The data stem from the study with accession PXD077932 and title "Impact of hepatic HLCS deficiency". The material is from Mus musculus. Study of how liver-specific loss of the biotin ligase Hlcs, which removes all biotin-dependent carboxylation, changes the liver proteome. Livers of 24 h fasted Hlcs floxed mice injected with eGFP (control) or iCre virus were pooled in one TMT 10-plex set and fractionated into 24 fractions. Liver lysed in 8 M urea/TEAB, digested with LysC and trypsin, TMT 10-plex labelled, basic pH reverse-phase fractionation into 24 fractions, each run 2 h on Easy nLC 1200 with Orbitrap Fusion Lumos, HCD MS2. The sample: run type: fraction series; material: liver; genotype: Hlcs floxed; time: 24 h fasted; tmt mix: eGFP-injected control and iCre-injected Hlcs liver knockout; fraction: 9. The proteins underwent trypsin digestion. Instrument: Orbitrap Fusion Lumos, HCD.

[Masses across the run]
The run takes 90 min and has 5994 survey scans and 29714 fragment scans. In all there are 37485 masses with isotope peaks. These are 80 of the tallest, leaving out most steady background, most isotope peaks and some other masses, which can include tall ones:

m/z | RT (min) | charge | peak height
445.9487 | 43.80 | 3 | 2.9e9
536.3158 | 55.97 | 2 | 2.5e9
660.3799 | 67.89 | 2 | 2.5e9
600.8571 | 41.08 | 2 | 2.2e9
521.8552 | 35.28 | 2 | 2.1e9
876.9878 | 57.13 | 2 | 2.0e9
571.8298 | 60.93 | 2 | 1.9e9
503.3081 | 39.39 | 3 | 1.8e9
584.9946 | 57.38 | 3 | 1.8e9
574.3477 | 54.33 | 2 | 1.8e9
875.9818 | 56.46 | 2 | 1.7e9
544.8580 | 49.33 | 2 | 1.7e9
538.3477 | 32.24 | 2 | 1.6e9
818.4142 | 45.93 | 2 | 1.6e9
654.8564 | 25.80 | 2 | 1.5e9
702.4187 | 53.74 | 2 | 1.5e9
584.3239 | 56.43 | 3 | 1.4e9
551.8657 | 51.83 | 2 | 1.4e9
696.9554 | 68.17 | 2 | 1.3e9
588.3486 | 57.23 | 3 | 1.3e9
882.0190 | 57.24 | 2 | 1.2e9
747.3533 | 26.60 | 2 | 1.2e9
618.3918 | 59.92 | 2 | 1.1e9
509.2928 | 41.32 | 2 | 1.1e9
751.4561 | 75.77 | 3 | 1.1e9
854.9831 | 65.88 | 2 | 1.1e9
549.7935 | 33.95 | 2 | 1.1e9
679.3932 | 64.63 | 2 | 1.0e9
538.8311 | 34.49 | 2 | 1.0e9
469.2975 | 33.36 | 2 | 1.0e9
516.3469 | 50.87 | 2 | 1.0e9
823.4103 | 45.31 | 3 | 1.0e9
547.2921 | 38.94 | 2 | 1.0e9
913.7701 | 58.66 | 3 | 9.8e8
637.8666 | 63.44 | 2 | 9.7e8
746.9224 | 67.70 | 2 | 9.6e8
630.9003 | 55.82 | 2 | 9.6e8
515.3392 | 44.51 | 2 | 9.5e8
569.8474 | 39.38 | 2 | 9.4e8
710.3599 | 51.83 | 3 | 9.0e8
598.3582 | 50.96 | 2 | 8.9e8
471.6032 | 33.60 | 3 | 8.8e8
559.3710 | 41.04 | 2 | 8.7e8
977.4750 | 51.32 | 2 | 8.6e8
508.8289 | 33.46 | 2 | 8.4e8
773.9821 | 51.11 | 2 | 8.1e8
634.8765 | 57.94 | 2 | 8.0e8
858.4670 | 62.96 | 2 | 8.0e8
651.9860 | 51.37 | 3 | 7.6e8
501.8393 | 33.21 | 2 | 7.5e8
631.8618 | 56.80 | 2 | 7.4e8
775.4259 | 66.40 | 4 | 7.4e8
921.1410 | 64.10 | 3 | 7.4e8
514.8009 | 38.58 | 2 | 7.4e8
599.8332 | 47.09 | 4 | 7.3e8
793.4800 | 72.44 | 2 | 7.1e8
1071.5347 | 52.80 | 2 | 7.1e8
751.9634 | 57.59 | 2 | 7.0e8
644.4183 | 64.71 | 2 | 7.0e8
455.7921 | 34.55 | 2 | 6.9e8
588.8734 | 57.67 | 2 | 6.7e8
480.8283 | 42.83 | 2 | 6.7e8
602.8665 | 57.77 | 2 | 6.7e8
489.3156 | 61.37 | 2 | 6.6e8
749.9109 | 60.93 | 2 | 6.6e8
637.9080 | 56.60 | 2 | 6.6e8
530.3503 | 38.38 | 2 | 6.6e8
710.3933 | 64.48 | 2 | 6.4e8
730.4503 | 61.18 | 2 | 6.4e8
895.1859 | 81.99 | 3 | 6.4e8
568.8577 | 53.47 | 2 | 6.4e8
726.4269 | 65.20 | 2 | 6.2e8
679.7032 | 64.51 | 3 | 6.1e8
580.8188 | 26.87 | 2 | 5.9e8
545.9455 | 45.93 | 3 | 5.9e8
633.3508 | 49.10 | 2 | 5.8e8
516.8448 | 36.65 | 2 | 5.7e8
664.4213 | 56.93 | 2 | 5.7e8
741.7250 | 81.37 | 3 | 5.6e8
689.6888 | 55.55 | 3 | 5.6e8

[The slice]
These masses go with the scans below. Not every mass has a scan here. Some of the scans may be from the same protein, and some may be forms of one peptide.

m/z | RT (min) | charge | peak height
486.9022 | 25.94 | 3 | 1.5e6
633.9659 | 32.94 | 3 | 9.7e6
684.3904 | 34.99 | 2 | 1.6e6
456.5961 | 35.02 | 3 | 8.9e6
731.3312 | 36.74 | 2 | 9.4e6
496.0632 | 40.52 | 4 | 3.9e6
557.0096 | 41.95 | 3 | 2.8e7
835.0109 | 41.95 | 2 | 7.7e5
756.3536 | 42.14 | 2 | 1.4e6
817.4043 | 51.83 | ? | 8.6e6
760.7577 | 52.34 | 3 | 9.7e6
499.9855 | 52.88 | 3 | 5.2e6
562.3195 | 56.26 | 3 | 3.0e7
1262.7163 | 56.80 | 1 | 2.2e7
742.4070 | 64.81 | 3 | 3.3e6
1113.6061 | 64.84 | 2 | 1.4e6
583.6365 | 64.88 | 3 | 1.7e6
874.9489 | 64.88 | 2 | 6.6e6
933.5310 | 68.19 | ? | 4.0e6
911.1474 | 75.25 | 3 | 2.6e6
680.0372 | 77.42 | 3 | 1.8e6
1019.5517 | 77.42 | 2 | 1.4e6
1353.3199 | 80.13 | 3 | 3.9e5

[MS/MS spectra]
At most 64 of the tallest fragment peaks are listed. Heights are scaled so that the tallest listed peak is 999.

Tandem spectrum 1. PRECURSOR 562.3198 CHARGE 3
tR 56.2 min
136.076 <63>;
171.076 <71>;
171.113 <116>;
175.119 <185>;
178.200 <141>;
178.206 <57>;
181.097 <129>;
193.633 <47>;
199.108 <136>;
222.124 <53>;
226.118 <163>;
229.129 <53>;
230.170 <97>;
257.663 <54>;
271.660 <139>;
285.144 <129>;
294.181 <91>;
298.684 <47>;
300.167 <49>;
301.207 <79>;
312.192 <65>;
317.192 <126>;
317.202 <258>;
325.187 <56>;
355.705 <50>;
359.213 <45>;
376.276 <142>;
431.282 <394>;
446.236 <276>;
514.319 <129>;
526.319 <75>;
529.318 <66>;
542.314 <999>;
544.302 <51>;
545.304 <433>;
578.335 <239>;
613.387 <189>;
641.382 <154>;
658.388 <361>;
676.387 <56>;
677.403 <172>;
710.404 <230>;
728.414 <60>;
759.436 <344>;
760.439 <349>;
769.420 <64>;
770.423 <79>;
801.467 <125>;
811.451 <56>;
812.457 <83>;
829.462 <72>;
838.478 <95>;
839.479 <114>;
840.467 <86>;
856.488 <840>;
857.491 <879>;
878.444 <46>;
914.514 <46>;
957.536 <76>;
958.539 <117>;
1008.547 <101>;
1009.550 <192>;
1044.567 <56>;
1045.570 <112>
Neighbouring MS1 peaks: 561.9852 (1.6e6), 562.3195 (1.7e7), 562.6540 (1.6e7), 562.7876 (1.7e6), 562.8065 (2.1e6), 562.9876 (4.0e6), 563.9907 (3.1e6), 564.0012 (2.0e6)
Peak identities: b3 = 542.31; y8 13C = 857.49; y8 = 856.49; y5 = 545.30; y6 = 658.39; y7 = 759.44; y4 = 446.24; b5-H2O = 710.40; b8-H2O = 1009.55; a4 = 613.39; y1 = 175.12; b4 = 641.38; internal TP = 199.11; a3 = 514.32; internal TP-H2O = 181.10; y3 = 317.19; a6 = 801.47; internal TP-CO = 171.11; intact tag = 230.17; y8-H2O = 838.48; internal PTL-H2O = 294.18; b1 = 301.21; y9 = 957.54; b6 = 829.46; internal PTL = 312.19; b5 = 728.41; y10 = 1044.57; b6-H2O = 811.45; y2-NH3 = 229.13; y3-NH3 = 300.17
Ranking:
  [TMT6plex]-AP[Oxidation]QVSTPTLVEAAR 0.70
Protein: Albumin (Alb, P07724), if the peptide is right

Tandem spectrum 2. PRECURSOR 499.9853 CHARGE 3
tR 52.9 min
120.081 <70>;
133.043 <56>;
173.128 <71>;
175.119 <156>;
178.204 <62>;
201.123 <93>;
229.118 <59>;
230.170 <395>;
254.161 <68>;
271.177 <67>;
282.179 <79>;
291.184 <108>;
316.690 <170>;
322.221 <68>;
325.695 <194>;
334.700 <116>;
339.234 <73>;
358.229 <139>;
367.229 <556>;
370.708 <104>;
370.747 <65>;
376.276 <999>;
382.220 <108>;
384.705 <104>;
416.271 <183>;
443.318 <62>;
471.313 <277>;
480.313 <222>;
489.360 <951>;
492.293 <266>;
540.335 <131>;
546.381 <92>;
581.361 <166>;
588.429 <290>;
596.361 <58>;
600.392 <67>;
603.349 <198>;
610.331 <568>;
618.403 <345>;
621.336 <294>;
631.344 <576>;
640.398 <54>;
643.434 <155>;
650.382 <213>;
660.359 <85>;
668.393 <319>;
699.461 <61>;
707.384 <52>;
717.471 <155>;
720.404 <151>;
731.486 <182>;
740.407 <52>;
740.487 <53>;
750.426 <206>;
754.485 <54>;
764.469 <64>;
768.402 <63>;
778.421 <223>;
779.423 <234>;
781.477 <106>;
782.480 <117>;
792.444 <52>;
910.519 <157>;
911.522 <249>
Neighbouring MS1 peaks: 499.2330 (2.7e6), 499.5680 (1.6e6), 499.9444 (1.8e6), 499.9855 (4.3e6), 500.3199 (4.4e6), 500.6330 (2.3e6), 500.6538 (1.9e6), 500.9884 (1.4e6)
Peak identities: y1 = 376.28; y2 = 489.36; b1 = 367.23; intact tag = 230.17; b4 = 668.39; y3 = 588.43; b2 = 480.31; b4-H2O = 650.38; b4-H2O²⁺ = 325.70; b3 = 581.36; b6 = 910.52; y4 = 717.47; b4²⁺ = 334.70; b3²⁺ = 291.18; b5 = 781.48; internal SL = 201.12; b3-H2O²⁺ = 282.18; a1 = 339.23; internal SL-CO = 173.13; y4-H2O = 699.46; internal EV = 229.12; a4 = 640.40
Ranking:
  [TMT6plex]-HITSLEVIK[TMT6plex] 0.99
Protein: Platelet factor 4 (Pf4, Q9Z126)

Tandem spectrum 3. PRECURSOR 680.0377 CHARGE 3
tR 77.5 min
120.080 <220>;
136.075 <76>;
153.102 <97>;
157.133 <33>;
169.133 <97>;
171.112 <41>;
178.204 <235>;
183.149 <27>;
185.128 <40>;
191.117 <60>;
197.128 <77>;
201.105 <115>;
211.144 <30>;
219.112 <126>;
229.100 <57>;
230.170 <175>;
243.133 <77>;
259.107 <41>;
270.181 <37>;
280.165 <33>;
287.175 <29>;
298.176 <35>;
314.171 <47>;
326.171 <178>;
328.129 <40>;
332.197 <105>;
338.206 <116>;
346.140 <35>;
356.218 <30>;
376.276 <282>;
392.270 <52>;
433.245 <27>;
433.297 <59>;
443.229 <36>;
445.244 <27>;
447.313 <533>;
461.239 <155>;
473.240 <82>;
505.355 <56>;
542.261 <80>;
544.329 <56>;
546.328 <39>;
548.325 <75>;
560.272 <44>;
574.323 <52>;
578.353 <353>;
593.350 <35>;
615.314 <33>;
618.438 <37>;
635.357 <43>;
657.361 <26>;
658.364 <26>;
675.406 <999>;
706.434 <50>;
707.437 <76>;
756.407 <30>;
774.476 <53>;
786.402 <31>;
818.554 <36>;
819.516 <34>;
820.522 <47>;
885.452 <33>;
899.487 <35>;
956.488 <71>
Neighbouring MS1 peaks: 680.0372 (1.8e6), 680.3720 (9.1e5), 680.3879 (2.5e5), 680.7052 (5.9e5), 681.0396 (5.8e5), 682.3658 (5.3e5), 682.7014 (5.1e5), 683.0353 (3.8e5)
Peak identities: y4 = 675.41; y2 = 447.31; y3 = 578.35; y1 = 376.28; Imm-F = 120.08; internal PVE = 326.17; intact tag = 230.17; b4 = 461.24; b2 = 219.11; y4²⁺ = 338.21; b2-H2O = 201.11; b3 = 332.20; internal PV-CO = 169.13; internal PVEF = 473.24; internal PV = 197.13; internal LE = 243.13; a2 = 191.12; internal PM = 229.10; y5 = 774.48; b5 = 574.32; internal ALE = 314.17; internal PVEFS = 560.27; internal AL = 185.13; a5 = 546.33; b4-H2O = 443.23; b8 = 899.49; internal AL-CO = 157.13; internal LEI = 356.22; internal IP = 211.14; a4 = 433.25; internal IP-CO = 183.15
Ranking:
  FALEIPVEFSMVPMAK[TMT6plex] 0.99
Protein: Murinoglobulin-1 (Mug1, P28665)

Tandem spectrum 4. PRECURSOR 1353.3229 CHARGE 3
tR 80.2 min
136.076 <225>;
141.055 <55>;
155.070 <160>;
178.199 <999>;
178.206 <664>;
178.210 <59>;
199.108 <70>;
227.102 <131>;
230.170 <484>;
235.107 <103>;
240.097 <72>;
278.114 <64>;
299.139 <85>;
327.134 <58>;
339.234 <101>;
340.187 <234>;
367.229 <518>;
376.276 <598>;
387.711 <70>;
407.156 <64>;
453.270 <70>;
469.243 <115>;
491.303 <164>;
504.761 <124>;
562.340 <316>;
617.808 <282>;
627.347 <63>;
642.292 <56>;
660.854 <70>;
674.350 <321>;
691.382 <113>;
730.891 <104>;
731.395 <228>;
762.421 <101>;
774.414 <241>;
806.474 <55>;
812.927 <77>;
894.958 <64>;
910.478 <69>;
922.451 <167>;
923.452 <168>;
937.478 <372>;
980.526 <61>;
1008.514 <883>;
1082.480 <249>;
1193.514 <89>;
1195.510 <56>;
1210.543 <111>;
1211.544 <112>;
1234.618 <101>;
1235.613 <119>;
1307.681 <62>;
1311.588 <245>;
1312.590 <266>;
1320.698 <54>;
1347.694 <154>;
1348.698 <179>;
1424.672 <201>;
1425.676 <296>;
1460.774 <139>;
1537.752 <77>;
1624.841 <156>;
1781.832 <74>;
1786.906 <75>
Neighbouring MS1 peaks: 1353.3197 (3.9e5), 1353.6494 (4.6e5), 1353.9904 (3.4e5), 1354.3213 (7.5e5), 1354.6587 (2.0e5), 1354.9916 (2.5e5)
Peak identities: b6 = 1008.51; y1 = 376.28; b1 = 367.23; intact tag = 230.17; b5 = 937.48; b9²⁺ = 674.35; y3 = 562.34; y10 13C = 1425.68; b8²⁺ = 617.81; y9 13C = 1312.59; y7 = 1082.48; y9 = 1311.59; b4 = 774.41; internal PEL = 340.19; Imm-Y = 136.08; y10 = 1424.67; b9 13C = 1348.70; y6 13C = 923.45; y6 = 922.45; y2 = 491.30; b9 = 1347.69; b10 = 1460.77; internal PE = 227.10; b6²⁺ = 504.76; b8 13C = 1235.61; b5²⁺ = 469.24; y4 = 691.38; y8 13C = 1211.54; y8 = 1210.54; b10²⁺ = 730.89; internal YA = 235.11; a1 = 339.23; y5 = 762.42; b8 = 1234.62; y8-NH3 = 1193.51; internal YY-CO = 299.14; y11 = 1537.75; b12 = 1786.91; internal PELL = 453.27; b4²⁺ = 387.71; internal PE-CO = 199.11; internal YN = 278.11; internal YNE = 407.16; b3 = 627.35; a6 = 980.53; internal YY = 327.13; internal PYFYA = 642.29
Ranking:
  [TMT6plex]-HPYFYAPELLYYAEQYNEILTQC[Carbamidomethyl]C[Carbamidomethyl]AEADK[TMT6plex] 0.99
Protein: Albumin (Alb, P07724)

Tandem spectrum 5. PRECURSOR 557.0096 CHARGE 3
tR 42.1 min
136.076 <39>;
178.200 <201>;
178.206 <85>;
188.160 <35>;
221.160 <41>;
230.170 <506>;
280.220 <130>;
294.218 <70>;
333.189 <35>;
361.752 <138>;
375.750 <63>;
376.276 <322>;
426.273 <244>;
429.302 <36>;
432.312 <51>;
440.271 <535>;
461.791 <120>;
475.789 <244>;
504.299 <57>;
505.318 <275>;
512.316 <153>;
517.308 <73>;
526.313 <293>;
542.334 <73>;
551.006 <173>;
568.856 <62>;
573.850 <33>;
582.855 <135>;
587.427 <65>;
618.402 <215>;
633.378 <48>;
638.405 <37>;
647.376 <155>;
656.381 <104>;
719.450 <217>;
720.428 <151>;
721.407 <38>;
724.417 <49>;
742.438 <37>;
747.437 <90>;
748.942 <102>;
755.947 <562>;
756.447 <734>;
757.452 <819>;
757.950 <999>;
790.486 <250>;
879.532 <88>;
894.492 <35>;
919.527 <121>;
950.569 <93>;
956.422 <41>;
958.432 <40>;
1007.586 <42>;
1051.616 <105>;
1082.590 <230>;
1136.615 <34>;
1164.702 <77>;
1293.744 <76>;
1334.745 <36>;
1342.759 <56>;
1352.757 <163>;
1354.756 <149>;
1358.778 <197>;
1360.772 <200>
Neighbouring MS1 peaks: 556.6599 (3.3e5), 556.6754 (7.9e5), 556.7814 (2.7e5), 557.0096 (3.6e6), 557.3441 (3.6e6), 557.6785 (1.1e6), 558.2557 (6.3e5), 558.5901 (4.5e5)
Peak identities: b3²⁺ = 440.27; intact tag = 230.17; y1 = 376.28; b5²⁺ = 526.31; y2 = 505.32; y5 = 790.49; b4²⁺ = 475.79; y7 = 1082.59; y4 = 719.45; y3 = 618.40; p-H2O³⁺ = 551.01; b7²⁺ = 647.38; b6²⁺ = 582.86; y6 = 919.53; b5 = 1051.62; b4 = 950.57; b3 = 879.53; b6 = 1164.70; b7 = 1293.74; b5-H2O²⁺ = 517.31; b1²⁺ = 294.22; b1 = 587.43; b2²⁺ = 375.75; Imm-Y = 136.08; b6-H2O²⁺ = 573.85
Ranking:
  [TMT6plex]-K[TMT6plex]YEATLEK[TMT6plex] 0.99
Protein: Albumin (Alb, P07724)

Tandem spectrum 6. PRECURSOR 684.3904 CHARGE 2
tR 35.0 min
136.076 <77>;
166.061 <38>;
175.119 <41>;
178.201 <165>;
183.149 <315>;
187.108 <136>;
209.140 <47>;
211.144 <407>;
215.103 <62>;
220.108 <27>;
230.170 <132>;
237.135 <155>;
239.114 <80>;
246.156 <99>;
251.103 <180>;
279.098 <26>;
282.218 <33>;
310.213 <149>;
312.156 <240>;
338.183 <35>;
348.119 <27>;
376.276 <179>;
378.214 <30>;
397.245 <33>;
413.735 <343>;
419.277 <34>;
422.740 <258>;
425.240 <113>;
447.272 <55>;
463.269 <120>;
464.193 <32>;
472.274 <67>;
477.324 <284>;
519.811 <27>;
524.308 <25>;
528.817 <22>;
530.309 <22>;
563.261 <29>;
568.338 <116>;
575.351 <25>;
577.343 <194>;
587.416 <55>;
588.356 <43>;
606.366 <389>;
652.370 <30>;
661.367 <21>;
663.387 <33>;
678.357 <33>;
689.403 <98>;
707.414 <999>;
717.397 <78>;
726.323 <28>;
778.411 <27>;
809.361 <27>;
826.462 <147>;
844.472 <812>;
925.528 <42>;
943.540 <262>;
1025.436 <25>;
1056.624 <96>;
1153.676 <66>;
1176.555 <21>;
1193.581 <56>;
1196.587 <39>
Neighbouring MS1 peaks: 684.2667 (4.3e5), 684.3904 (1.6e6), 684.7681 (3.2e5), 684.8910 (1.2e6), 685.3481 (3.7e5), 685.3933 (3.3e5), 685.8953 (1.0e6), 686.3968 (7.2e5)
Peak identities: y4 = 707.41; y5 = 844.47; internal PI = 211.14; y3 = 606.37; y5-H2O²⁺ = 413.74; internal PI-CO = 183.15; y2 = 477.32; y6 = 943.54; y5²⁺ = 422.74; b3 = 312.16; y8²⁺ = 577.34; y1 = 376.28; internal VH = 237.14; internal VPI = 310.21; y5-H2O = 826.46; a2 = 187.11; intact tag = 230.17; y6-H2O²⁺ = 463.27; y8-H2O²⁺ = 568.34; b4 = 425.24; y4-H2O = 689.40; y7 = 1056.62; internal HT = 239.11; y6²⁺ = 472.27; y8 = 1153.68; b2 = 215.10; internal PIVH = 447.27; internal VH-CO = 209.14; y3-H2O = 588.36; y6-H2O = 925.53; internal VHT = 338.18; a4 = 397.25; y7-H2O²⁺ = 519.81; b5 = 524.31; y7²⁺ = 528.82; b6 = 661.37
Ranking:
  DVPIVHTETK[TMT6plex] 0.99
Protein: Protein 4.1 (Epb41, P48193)

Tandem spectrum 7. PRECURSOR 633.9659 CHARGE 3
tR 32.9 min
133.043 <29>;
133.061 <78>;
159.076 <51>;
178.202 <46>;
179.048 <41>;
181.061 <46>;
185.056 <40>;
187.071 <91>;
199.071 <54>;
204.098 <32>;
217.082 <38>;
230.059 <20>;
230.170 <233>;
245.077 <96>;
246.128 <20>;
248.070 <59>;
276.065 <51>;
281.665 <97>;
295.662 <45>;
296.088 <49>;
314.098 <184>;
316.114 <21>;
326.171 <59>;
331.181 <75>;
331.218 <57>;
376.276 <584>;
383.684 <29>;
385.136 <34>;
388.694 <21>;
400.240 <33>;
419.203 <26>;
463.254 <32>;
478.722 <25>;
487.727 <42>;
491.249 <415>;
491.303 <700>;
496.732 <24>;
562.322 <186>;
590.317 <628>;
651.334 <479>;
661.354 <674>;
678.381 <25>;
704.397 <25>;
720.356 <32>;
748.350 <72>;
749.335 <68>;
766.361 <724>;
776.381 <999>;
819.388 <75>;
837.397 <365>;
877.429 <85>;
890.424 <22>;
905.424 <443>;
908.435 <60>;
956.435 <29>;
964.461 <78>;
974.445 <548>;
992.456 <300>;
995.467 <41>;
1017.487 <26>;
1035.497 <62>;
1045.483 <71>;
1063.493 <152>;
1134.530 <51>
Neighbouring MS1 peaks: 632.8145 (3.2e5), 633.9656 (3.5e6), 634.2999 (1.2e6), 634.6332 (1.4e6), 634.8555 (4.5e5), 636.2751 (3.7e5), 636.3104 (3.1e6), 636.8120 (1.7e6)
Peak identities: b5 = 776.38; y4 = 766.36; y2 = 491.30; b4 = 661.35; b3 = 590.32; y1 = 376.28; b7-H2O = 974.45; y3 = 651.33; b6 = 905.42; b2 = 491.25; y5 = 837.40; b7 = 992.46; intact tag = 230.17; a3 = 562.32; b8 = 1063.49; internal DE = 245.08; internal AD = 187.07; a6 = 877.43; a7 = 964.46; y5-H2O = 819.39; y4-H2O = 748.35; b8-H2O = 1045.48; y4-NH3 = 749.34; a8 = 1035.50; y6 = 908.44; internal N[Deamidated]C[Carbamidomethyl]-CO = 248.07; y3²⁺ = 326.17; b1 = 331.22; internal ES-H2O = 199.07; internal SA = 159.08; b9 = 1134.53; internal N[Deamidated]C[Carbamidomethyl] = 276.07; y7 = 995.47; internal ES = 217.08; a2 = 463.25; Imm-C(cam) = 133.04; y4²⁺ = 383.68; y5²⁺ = 419.20; y6-H2O = 890.42; internal ADE = 316.11
Ranking:
  [TMT6plex]-TC[Carbamidomethyl]VADESAAN[Deamidated]C[Carbamidomethyl]DK[TMT6plex] 0.99
Protein: Albumin (Alb, P07724)

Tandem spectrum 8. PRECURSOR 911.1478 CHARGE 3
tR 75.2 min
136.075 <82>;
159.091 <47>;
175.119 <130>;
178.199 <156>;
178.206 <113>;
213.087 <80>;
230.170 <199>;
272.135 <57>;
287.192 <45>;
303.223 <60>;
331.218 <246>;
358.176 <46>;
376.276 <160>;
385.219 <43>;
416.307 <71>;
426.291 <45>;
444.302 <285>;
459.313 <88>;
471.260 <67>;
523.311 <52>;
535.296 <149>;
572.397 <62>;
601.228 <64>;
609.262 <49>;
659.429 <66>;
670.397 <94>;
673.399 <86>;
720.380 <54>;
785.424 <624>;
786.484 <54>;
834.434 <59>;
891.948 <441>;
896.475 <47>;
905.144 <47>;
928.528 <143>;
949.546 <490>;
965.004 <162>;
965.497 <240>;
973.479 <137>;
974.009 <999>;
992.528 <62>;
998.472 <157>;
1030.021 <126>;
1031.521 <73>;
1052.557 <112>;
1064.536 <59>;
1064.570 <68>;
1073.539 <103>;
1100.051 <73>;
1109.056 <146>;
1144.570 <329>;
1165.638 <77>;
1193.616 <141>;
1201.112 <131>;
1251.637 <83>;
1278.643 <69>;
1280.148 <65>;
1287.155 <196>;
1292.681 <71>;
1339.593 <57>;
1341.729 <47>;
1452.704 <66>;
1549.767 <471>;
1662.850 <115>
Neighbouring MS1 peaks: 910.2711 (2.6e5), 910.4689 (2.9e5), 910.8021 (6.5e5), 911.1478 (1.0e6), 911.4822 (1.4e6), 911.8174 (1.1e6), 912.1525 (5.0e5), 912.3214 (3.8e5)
Peak identities: y16²⁺ = 974.01; b5 = 785.42; y8 = 949.55; y13 = 1549.77; b13²⁺ = 891.95; y19²⁺ = 1144.57; b2 = 444.30; b1 = 331.22; y16-NH3²⁺ = 965.50; intact tag = 230.17; y16-H2O²⁺ = 965.00; b7²⁺ = 535.30; b17²⁺ = 1109.06; y10 = 1193.62; b14²⁺ = 973.48; y20²⁺ = 1201.11; y1 = 175.12; b15²⁺ = 1030.02; y14 = 1662.85; b7-NH3 = 1052.56; b16²⁺ = 1073.54; b4 = 670.40; y6 = 673.40; Imm-Y = 136.08; b8-NH3 = 1165.64; y17²⁺ = 1031.52; b17-H2O²⁺ = 1100.05; a2 = 416.31; y11 = 1292.68; y9 = 1064.57; y12 = 1452.70; internal PC[Carbamidomethyl]VED = 601.23; a1 = 303.22; b12²⁺ = 834.43; b16-H2O²⁺ = 1064.54; y2-NH3 = 272.14; b10²⁺ = 720.38; y7 = 786.48; p-H2O³⁺ = 905.14; b2-H2O = 426.29; y3-NH3 = 385.22
Ranking:
  [TMT6plex]-TLPEDQRLPC[Carbamidomethyl]VEDYLSAILNR 0.99
Protein: Albumin (Alb, P07724)

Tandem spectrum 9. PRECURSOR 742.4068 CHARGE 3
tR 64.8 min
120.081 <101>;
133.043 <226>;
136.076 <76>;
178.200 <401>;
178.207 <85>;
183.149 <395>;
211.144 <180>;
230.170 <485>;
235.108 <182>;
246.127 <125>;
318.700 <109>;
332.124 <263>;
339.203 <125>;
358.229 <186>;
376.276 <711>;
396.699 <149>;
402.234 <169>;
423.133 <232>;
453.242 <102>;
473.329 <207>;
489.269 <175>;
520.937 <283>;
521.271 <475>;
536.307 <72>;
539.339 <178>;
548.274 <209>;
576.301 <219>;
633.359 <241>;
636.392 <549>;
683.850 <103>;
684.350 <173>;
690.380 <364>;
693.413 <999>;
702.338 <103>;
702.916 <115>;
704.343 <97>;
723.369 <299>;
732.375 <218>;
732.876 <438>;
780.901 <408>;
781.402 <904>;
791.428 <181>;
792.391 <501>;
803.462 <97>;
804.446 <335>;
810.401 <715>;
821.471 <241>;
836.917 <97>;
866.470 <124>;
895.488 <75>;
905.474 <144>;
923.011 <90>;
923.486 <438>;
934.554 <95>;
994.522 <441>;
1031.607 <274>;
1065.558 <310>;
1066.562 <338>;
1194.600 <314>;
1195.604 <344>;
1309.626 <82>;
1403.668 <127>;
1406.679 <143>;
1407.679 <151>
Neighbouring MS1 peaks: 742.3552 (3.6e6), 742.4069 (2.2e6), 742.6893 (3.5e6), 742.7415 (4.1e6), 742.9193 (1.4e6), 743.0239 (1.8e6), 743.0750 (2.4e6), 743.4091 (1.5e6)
Peak identities: y4 = 693.41; b5 = 810.40; y1 = 376.28; y3 = 636.39; b5-H2O = 792.39; intact tag = 230.17; b7 = 994.52; b6 = 923.49; internal PI-CO = 183.15; b9 13C = 1195.60; b8 13C = 1066.56; y5-NH3 = 804.45; b9 = 1194.60; b8 = 1065.56; b4 = 723.37; y7 = 1031.61; y5 = 821.47; b3 = 576.30; b1 = 358.23; internal SF = 235.11; internal PI = 211.14; y2 = 539.34; b2 = 489.27; b6-H2O = 905.47; internal PIQ = 339.20; y3²⁺ = 318.70; Imm-F = 120.08; y6 = 934.55; Imm-Y = 136.08; a6 = 895.49
Ranking:
  [TMT6plex]-QMSFSLAAEPIQGPYK[TMT6plex] 0.99
Protein: Murinoglobulin-1 (Mug1, P28665) (or a close relative)

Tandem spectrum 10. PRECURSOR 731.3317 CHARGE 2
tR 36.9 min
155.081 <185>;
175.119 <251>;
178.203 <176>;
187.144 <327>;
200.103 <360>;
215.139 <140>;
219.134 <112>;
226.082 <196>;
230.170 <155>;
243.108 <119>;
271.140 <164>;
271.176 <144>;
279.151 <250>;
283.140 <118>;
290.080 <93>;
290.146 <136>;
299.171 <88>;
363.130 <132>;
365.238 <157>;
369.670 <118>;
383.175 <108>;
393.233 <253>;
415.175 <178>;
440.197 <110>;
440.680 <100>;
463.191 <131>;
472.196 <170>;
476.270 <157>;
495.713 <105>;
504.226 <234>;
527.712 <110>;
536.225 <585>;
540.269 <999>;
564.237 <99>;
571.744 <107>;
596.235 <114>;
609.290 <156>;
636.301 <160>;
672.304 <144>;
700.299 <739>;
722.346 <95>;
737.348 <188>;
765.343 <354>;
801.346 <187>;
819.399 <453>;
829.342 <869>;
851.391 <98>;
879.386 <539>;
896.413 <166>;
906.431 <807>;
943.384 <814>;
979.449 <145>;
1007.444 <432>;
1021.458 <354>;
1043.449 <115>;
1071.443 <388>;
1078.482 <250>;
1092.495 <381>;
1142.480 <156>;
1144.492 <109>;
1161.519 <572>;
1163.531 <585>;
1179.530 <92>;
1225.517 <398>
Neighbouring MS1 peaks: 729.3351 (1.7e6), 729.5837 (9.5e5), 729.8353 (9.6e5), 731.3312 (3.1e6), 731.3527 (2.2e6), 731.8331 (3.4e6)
Peak identities: b2 = 540.27; b4 = 829.34; b5 = 943.38; b3 = 700.30; b5-CH4SO = 879.39; b6-CH4SO = 1007.44; b8-H2O = 1225.52; b6 = 1071.44; b4-CH4SO = 765.34; b1 = 393.23; b7-CH4SO = 1078.48; a4 = 801.35; b3-CH4SO = 636.30; b2-CH4SO = 476.27; a1 = 365.24; b7 = 1142.48; intact tag = 230.17; a3 = 672.30; a6 = 1043.45; y2 = 219.13; b8-CH4SO = 1179.53
Ranking:
  [TMT6plex]-YM[Oxidation]C[Carbamidomethyl]ENQATIS 0.99
Protein: Albumin (Alb, P07724)

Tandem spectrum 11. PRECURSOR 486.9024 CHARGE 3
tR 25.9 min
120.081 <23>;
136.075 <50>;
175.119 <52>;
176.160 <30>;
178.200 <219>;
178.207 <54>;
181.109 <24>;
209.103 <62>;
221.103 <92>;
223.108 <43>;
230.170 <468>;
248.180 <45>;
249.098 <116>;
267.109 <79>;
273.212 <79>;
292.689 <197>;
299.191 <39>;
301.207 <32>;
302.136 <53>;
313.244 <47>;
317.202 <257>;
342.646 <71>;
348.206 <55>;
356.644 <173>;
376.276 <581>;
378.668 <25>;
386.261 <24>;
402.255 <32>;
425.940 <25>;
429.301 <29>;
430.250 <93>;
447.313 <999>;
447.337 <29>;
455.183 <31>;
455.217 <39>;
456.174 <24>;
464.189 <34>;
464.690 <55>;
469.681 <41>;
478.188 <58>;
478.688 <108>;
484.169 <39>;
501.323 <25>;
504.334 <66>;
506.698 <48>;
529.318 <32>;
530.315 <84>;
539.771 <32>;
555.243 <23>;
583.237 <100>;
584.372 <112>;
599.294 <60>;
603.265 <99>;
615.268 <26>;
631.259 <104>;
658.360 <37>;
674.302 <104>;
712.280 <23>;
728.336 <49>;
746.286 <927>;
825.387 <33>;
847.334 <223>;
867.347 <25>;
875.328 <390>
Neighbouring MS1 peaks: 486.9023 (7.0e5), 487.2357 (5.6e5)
Peak identities: y2 = 447.31; b4 = 746.29; y1 = 376.28; intact tag = 230.17; b5 = 875.33; a5 = 847.33; y3²⁺ = 292.69; internal EH-H2O = 249.10; y3 = 584.37; b3 = 631.26; a3 = 603.27; internal EH = 267.11; internal HA = 209.10; y4-H2O²⁺ = 348.21; Imm-Y = 136.08; b6²⁺ = 506.70; y7²⁺ = 539.77; y2-H2O = 429.30; internal HA-CO = 181.11
Ranking:
  [TMT6plex]-C[Trioxidation]SYDEHAK[TMT6plex] 0.90
Protein: Albumin (Alb, P07724)

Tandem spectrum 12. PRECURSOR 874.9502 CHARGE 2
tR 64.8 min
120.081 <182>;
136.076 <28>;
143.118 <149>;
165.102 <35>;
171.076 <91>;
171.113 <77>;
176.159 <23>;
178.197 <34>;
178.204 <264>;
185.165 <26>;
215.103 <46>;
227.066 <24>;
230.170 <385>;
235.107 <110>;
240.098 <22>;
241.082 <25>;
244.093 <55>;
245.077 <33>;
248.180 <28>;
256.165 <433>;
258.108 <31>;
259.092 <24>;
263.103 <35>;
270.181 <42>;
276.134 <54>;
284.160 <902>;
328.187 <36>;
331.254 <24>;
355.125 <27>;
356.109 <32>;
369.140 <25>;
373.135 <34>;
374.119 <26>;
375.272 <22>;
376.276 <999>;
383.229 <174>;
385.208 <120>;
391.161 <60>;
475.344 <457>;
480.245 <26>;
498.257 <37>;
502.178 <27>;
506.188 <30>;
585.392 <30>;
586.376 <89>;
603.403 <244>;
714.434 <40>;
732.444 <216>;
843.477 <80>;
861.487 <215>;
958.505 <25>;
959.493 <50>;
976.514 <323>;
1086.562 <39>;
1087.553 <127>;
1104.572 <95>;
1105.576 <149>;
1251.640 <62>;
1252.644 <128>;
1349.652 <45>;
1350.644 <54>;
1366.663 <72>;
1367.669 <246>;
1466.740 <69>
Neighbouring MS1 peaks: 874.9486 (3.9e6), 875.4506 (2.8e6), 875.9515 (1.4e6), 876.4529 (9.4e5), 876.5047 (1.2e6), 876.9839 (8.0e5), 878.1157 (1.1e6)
Peak identities: y1 = 376.28; b3 = 284.16; y2 = 475.34; a3 = 256.17; intact tag = 230.17; y6 = 976.51; y3 = 603.40; y4 = 732.44; y5 = 861.49; Imm-F = 120.08; b4 = 383.23; internal GL-CO = 143.12; y7-NH3 = 1087.55; internal GLVD = 385.21; internal DF-CO = 235.11; y7 = 1104.57; b2 = 171.08; y3-NH3 = 586.38; y5-H2O = 843.48; internal GL = 171.11; y9 = 1366.66; y8 = 1251.64; internal DFQ = 391.16; internal QD = 244.09; internal FQ = 276.13; y9-NH3 13C = 1350.64; y6-NH3 = 959.49; internal VD = 215.10; y9-NH3 = 1349.65; internal GLV = 270.18; y4-H2O = 714.43; y7-H2O = 1086.56; b5 = 498.26; internal LVD = 328.19; internal DF = 263.10; internal QDE = 373.14; internal DE = 245.08; internal DEE-H2O = 356.11; internal EQ = 258.11; internal DFQD = 506.19; y3-H2O = 585.39; internal QDEE = 502.18; internal QDE-H2O = 355.13; internal DEE = 374.12; b5-H2O = 480.25; internal EE-H2O = 241.08; y6-H2O = 958.51; internal DE-H2O = 227.07; internal EE = 259.09; internal EQ-H2O = 240.10
Ranking:
  [Acetyl]-AGLVDFQDEEQVK[TMT6plex] 0.99
Protein: Cytochrome c oxidase assembly factor 7 (Coa7, Q921H9)

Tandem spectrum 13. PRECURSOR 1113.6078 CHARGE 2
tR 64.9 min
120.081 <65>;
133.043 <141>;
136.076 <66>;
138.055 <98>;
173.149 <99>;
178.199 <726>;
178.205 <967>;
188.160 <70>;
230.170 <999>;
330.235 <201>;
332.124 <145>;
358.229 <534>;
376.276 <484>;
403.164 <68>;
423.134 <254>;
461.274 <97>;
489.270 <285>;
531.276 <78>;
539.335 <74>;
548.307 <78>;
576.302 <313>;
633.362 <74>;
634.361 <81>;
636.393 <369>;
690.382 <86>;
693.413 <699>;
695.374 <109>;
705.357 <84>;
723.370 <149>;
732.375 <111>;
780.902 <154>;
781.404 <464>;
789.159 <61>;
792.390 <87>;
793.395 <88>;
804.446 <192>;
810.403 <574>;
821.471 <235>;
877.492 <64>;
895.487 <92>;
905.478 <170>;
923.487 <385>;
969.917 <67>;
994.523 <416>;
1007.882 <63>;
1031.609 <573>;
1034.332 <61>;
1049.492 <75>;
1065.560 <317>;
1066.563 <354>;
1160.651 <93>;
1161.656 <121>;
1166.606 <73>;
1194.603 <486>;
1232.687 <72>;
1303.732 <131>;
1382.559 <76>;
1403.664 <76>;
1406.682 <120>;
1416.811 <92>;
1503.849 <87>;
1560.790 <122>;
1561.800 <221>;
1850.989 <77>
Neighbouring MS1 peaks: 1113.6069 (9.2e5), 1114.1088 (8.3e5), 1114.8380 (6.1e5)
Peak identities: intact tag = 230.17; y4 = 693.41; b5 = 810.40; y7 = 1031.61; b1 = 358.23; b9 = 1194.60; y1 = 376.28; b7 = 994.52; b6 = 923.49; y3 = 636.39; b8 13C = 1066.56; b8 = 1065.56; b3 = 576.30; b2 = 489.27; y5 = 821.47; a1 = 330.24; y5-NH3 = 804.45; b6-H2O = 905.48; b4 = 723.37; y8 13C = 1161.66; a4 = 695.37; a2 = 461.27; y8 = 1160.65; a6 = 895.49; b5-H2O 13C = 793.40; b5-H2O = 792.39; b4-H2O = 705.36; a3 = 548.31; y2 = 539.34; a9 = 1166.61; Imm-Y = 136.08; Imm-F = 120.08
Ranking:
  [TMT6plex]-QMSFSLAAEPIQGPYK[TMT6plex] via the M+1 peak 0.99
Protein: Murinoglobulin-1 (Mug1, P28665) (or a close relative)

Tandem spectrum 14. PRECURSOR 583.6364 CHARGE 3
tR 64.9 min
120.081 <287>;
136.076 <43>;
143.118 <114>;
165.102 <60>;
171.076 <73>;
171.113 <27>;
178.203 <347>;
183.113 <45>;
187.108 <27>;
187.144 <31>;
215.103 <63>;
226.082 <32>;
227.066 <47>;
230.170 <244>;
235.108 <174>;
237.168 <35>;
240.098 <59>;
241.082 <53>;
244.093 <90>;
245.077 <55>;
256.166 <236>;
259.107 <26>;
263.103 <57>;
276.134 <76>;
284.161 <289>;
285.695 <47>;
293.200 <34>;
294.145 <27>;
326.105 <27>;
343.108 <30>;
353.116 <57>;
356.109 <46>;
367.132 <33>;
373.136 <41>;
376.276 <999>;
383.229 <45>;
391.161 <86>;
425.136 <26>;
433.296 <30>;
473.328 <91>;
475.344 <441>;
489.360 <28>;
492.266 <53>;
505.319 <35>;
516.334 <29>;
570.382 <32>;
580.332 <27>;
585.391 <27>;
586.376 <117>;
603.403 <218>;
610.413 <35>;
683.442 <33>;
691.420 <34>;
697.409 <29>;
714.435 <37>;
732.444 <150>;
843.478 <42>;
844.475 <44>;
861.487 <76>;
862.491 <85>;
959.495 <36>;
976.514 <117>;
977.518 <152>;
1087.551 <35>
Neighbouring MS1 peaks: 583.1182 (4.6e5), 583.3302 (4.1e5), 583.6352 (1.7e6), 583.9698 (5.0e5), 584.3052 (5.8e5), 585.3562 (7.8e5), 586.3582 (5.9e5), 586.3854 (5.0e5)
Same neutral mass as scan 12, at another charge and at about the same time. The peaks in common include that scan's b3, b4, y1, y2, y3, y4, y5 and y6.
Peak identities: y1 = 376.28; y2 = 475.34; b3 = 284.16; Imm-F = 120.08; intact tag = 230.17; a3 = 256.17; y3 = 603.40; internal DF-CO = 235.11; y4 = 732.44; y6 = 976.51; y3-NH3 = 586.38; internal GL-CO = 143.12; internal QD = 244.09; internal DFQ = 391.16; internal FQ = 276.13; y5 = 861.49; b2 = 171.08; internal VD = 215.10; internal DF = 263.10; internal DE = 245.08; internal DE-H2O = 227.07; b4 = 383.23; y5-H2O 13C = 844.48; y5-H2O = 843.48; internal QDE = 373.14; y4-H2O = 714.44; y6-NH3 = 959.50; y7-NH3 = 1087.55; internal VD-CO = 187.11; internal GL = 171.11; y3-H2O = 585.39
Ranking:
  [Acetyl]-AGLVDFQDEEQVK[TMT6plex] 0.99
Protein: Cytochrome c oxidase assembly factor 7 (Coa7, Q921H9)

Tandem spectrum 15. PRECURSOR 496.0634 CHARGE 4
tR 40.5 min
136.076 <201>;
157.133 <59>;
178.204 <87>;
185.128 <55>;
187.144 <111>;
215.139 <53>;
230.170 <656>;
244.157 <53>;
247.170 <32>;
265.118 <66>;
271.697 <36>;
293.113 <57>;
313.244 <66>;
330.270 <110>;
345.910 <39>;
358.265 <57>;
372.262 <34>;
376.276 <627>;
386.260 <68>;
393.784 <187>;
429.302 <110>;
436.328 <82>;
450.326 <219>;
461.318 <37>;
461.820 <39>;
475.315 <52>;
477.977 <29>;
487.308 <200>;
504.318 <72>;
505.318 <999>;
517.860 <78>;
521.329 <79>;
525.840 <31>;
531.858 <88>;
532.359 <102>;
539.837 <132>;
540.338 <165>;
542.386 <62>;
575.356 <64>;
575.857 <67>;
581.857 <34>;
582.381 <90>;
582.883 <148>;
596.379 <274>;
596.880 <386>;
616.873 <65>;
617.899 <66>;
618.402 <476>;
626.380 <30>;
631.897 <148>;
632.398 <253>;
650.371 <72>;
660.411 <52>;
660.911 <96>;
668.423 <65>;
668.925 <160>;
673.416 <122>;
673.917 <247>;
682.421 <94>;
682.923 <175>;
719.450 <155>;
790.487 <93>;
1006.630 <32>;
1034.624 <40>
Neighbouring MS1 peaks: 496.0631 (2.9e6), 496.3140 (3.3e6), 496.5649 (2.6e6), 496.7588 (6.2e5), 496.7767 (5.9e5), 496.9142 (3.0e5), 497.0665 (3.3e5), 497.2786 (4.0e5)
Relative to scan 5, this peptide measures about 312.22 Da heavier. Shared peaks include scan 5's y1, y2, y3, y4 and y5. Moved by the same mass, divided by the ion's charge: that scan's b1²⁺ to 450.33 (b4²⁺ here), b2²⁺ to 531.86 (b5²⁺ here), b3²⁺ to 596.38 (b6²⁺ here), b4²⁺ to 631.90 (b7²⁺ here), b5²⁺ to 682.42 (b8²⁺ here).
Peak identities: y2 = 505.32; intact tag = 230.17; y1 = 376.28; y3 = 618.40; b6²⁺ 13C = 596.88; b6²⁺ = 596.38; b4²⁺ = 450.33; Imm-Y = 136.08; y2-H2O = 487.31; y4 = 719.45; b7²⁺ = 631.90; b8-H2O²⁺ = 673.42; internal TL-CO = 187.14; internal AK[TMT6plex] = 429.30; b5²⁺ 13C = 532.36; b8²⁺ = 682.42; y5 = 790.49; b5²⁺ = 531.86; internal K[TMT6plex]Y = 521.33; internal K[TMT6plex]YE = 650.37; internal YE-CO = 265.12; b3 = 542.39; a2 = 157.13; internal YE = 293.11; y1-H2O = 358.27; b2 = 185.13; y2-H2O²⁺ = 244.16; internal TL = 215.14; b3²⁺ = 271.70
Ranking:
  LAK[TMT6plex]K[TMT6plex]YEATLEK[TMT6plex] 0.99
Protein: Albumin (Alb, P07724)

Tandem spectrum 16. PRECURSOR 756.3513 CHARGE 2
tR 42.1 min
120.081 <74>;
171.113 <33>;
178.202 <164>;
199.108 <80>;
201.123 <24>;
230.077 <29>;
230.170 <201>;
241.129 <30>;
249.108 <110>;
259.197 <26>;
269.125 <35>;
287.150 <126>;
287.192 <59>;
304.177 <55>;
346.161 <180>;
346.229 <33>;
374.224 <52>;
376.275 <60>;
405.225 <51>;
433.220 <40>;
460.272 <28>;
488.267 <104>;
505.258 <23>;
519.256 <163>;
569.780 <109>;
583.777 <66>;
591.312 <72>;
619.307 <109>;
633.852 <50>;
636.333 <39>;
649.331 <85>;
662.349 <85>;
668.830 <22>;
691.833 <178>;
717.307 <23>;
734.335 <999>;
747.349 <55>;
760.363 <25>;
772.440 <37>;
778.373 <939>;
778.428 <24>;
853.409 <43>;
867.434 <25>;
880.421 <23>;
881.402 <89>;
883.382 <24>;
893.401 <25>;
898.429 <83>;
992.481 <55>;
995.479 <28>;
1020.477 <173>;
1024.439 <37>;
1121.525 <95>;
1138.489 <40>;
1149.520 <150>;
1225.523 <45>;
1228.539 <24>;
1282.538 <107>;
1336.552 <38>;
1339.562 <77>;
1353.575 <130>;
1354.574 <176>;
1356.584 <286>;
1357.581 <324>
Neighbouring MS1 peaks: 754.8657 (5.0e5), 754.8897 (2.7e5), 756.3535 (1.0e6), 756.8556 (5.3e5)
Peak identities: b5 = 734.34; y6 = 778.37; intact tag = 230.17; y3 = 346.16; b7-NH3 = 1020.48; b7²⁺ = 519.26; b8-NH3 = 1149.52; y2 = 249.11; b4 = 619.31; b3 = 488.27; b6 = 881.40; internal PT = 199.11; Imm-F = 120.08; a4 = 591.31; b8²⁺ = 583.78; b1 = 287.19; p-H2O²⁺ = 747.35; internal FR = 304.18; b2 = 374.22; y10 = 1225.52; a6 = 853.41; y9 = 1138.49; internal FRE = 433.22; y8 = 1024.44; internal PT-CO = 171.11; a2 = 346.23; a3 = 460.27; a1 = 259.20; y6-H2O = 760.36; y7 = 893.40; b5-NH3 = 717.31
Ranking:
  [TMT6plex]-GSNMDFREPTE 0.99
Protein: Eukaryotic translation initiation factor 4H (Eif4h, Q9WUK2)

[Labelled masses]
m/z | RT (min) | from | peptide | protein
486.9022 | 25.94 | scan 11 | [TMT6plex]-C[Trioxidation]SYDEHAK[TMT6plex] | Alb
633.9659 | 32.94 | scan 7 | [TMT6plex]-TC[Carbamidomethyl]VADESAAN[Deamidated]C[Carbamidomethyl]DK[TMT6plex] | Alb
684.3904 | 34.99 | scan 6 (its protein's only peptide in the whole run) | DVPIVHTETK[TMT6plex] | Epb41 (rests on one peptide)
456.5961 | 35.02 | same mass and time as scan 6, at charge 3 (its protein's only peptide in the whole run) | DVPIVHTETK[TMT6plex] | Epb41 (rests on one peptide)
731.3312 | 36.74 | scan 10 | [TMT6plex]-YM[Oxidation]C[Carbamidomethyl]ENQATIS | Alb
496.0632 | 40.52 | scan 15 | LAK[TMT6plex]K[TMT6plex]YEATLEK[TMT6plex] | Alb
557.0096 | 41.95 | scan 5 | [TMT6plex]-K[TMT6plex]YEATLEK[TMT6plex] | Alb
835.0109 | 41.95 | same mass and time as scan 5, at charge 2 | [TMT6plex]-K[TMT6plex]YEATLEK[TMT6plex] | Alb
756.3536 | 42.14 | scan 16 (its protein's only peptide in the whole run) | [TMT6plex]-GSNMDFREPTE | Eif4h (rests on one peptide)
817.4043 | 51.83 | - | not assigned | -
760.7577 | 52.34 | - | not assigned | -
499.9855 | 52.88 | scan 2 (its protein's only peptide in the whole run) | [TMT6plex]-HITSLEVIK[TMT6plex] | Pf4 (rests on one peptide)
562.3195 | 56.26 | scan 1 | [TMT6plex]-AP[Oxidation]QVSTPTLVEAAR (uncertain) | Alb, if the peptide is right
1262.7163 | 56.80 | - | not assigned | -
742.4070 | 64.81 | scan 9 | [TMT6plex]-QMSFSLAAEPIQGPYK[TMT6plex] | Mug1 (or a close relative)
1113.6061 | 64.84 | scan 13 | [TMT6plex]-QMSFSLAAEPIQGPYK[TMT6plex] via the M+1 peak | Mug1 (or a close relative)
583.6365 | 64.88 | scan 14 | [Acetyl]-AGLVDFQDEEQVK[TMT6plex] | Coa7
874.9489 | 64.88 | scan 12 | [Acetyl]-AGLVDFQDEEQVK[TMT6plex] | Coa7
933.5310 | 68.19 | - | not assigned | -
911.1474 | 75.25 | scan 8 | [TMT6plex]-TLPEDQRLPC[Carbamidomethyl]VEDYLSAILNR | Alb
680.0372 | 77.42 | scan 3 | FALEIPVEFSMVPMAK[TMT6plex] | Mug1
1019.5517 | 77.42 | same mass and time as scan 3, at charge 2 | FALEIPVEFSMVPMAK[TMT6plex] | Mug1
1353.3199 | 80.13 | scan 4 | [TMT6plex]-HPYFYAPELLYYAEQYNEILTQC[Carbamidomethyl]C[Carbamidomethyl]AEADK[TMT6plex] | Alb

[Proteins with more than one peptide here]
- Scans 3, 9 and 13: 2 peptides of Murinoglobulin-1 (Mug1, P28665). These scans cover residues 189-204 and 516-531 of its 1476 residues. 1 of the peptides could also come from a close relative.
- Scans 4, 5, 7, 8, 10, 11 and 15: 7 peptides of Albumin (Alb, P07724). These scans cover residues 58-65, 76-88, 170-198, 287-296, 373-383 and 463-483 of its 608 residues. Scan 1 may belong here too.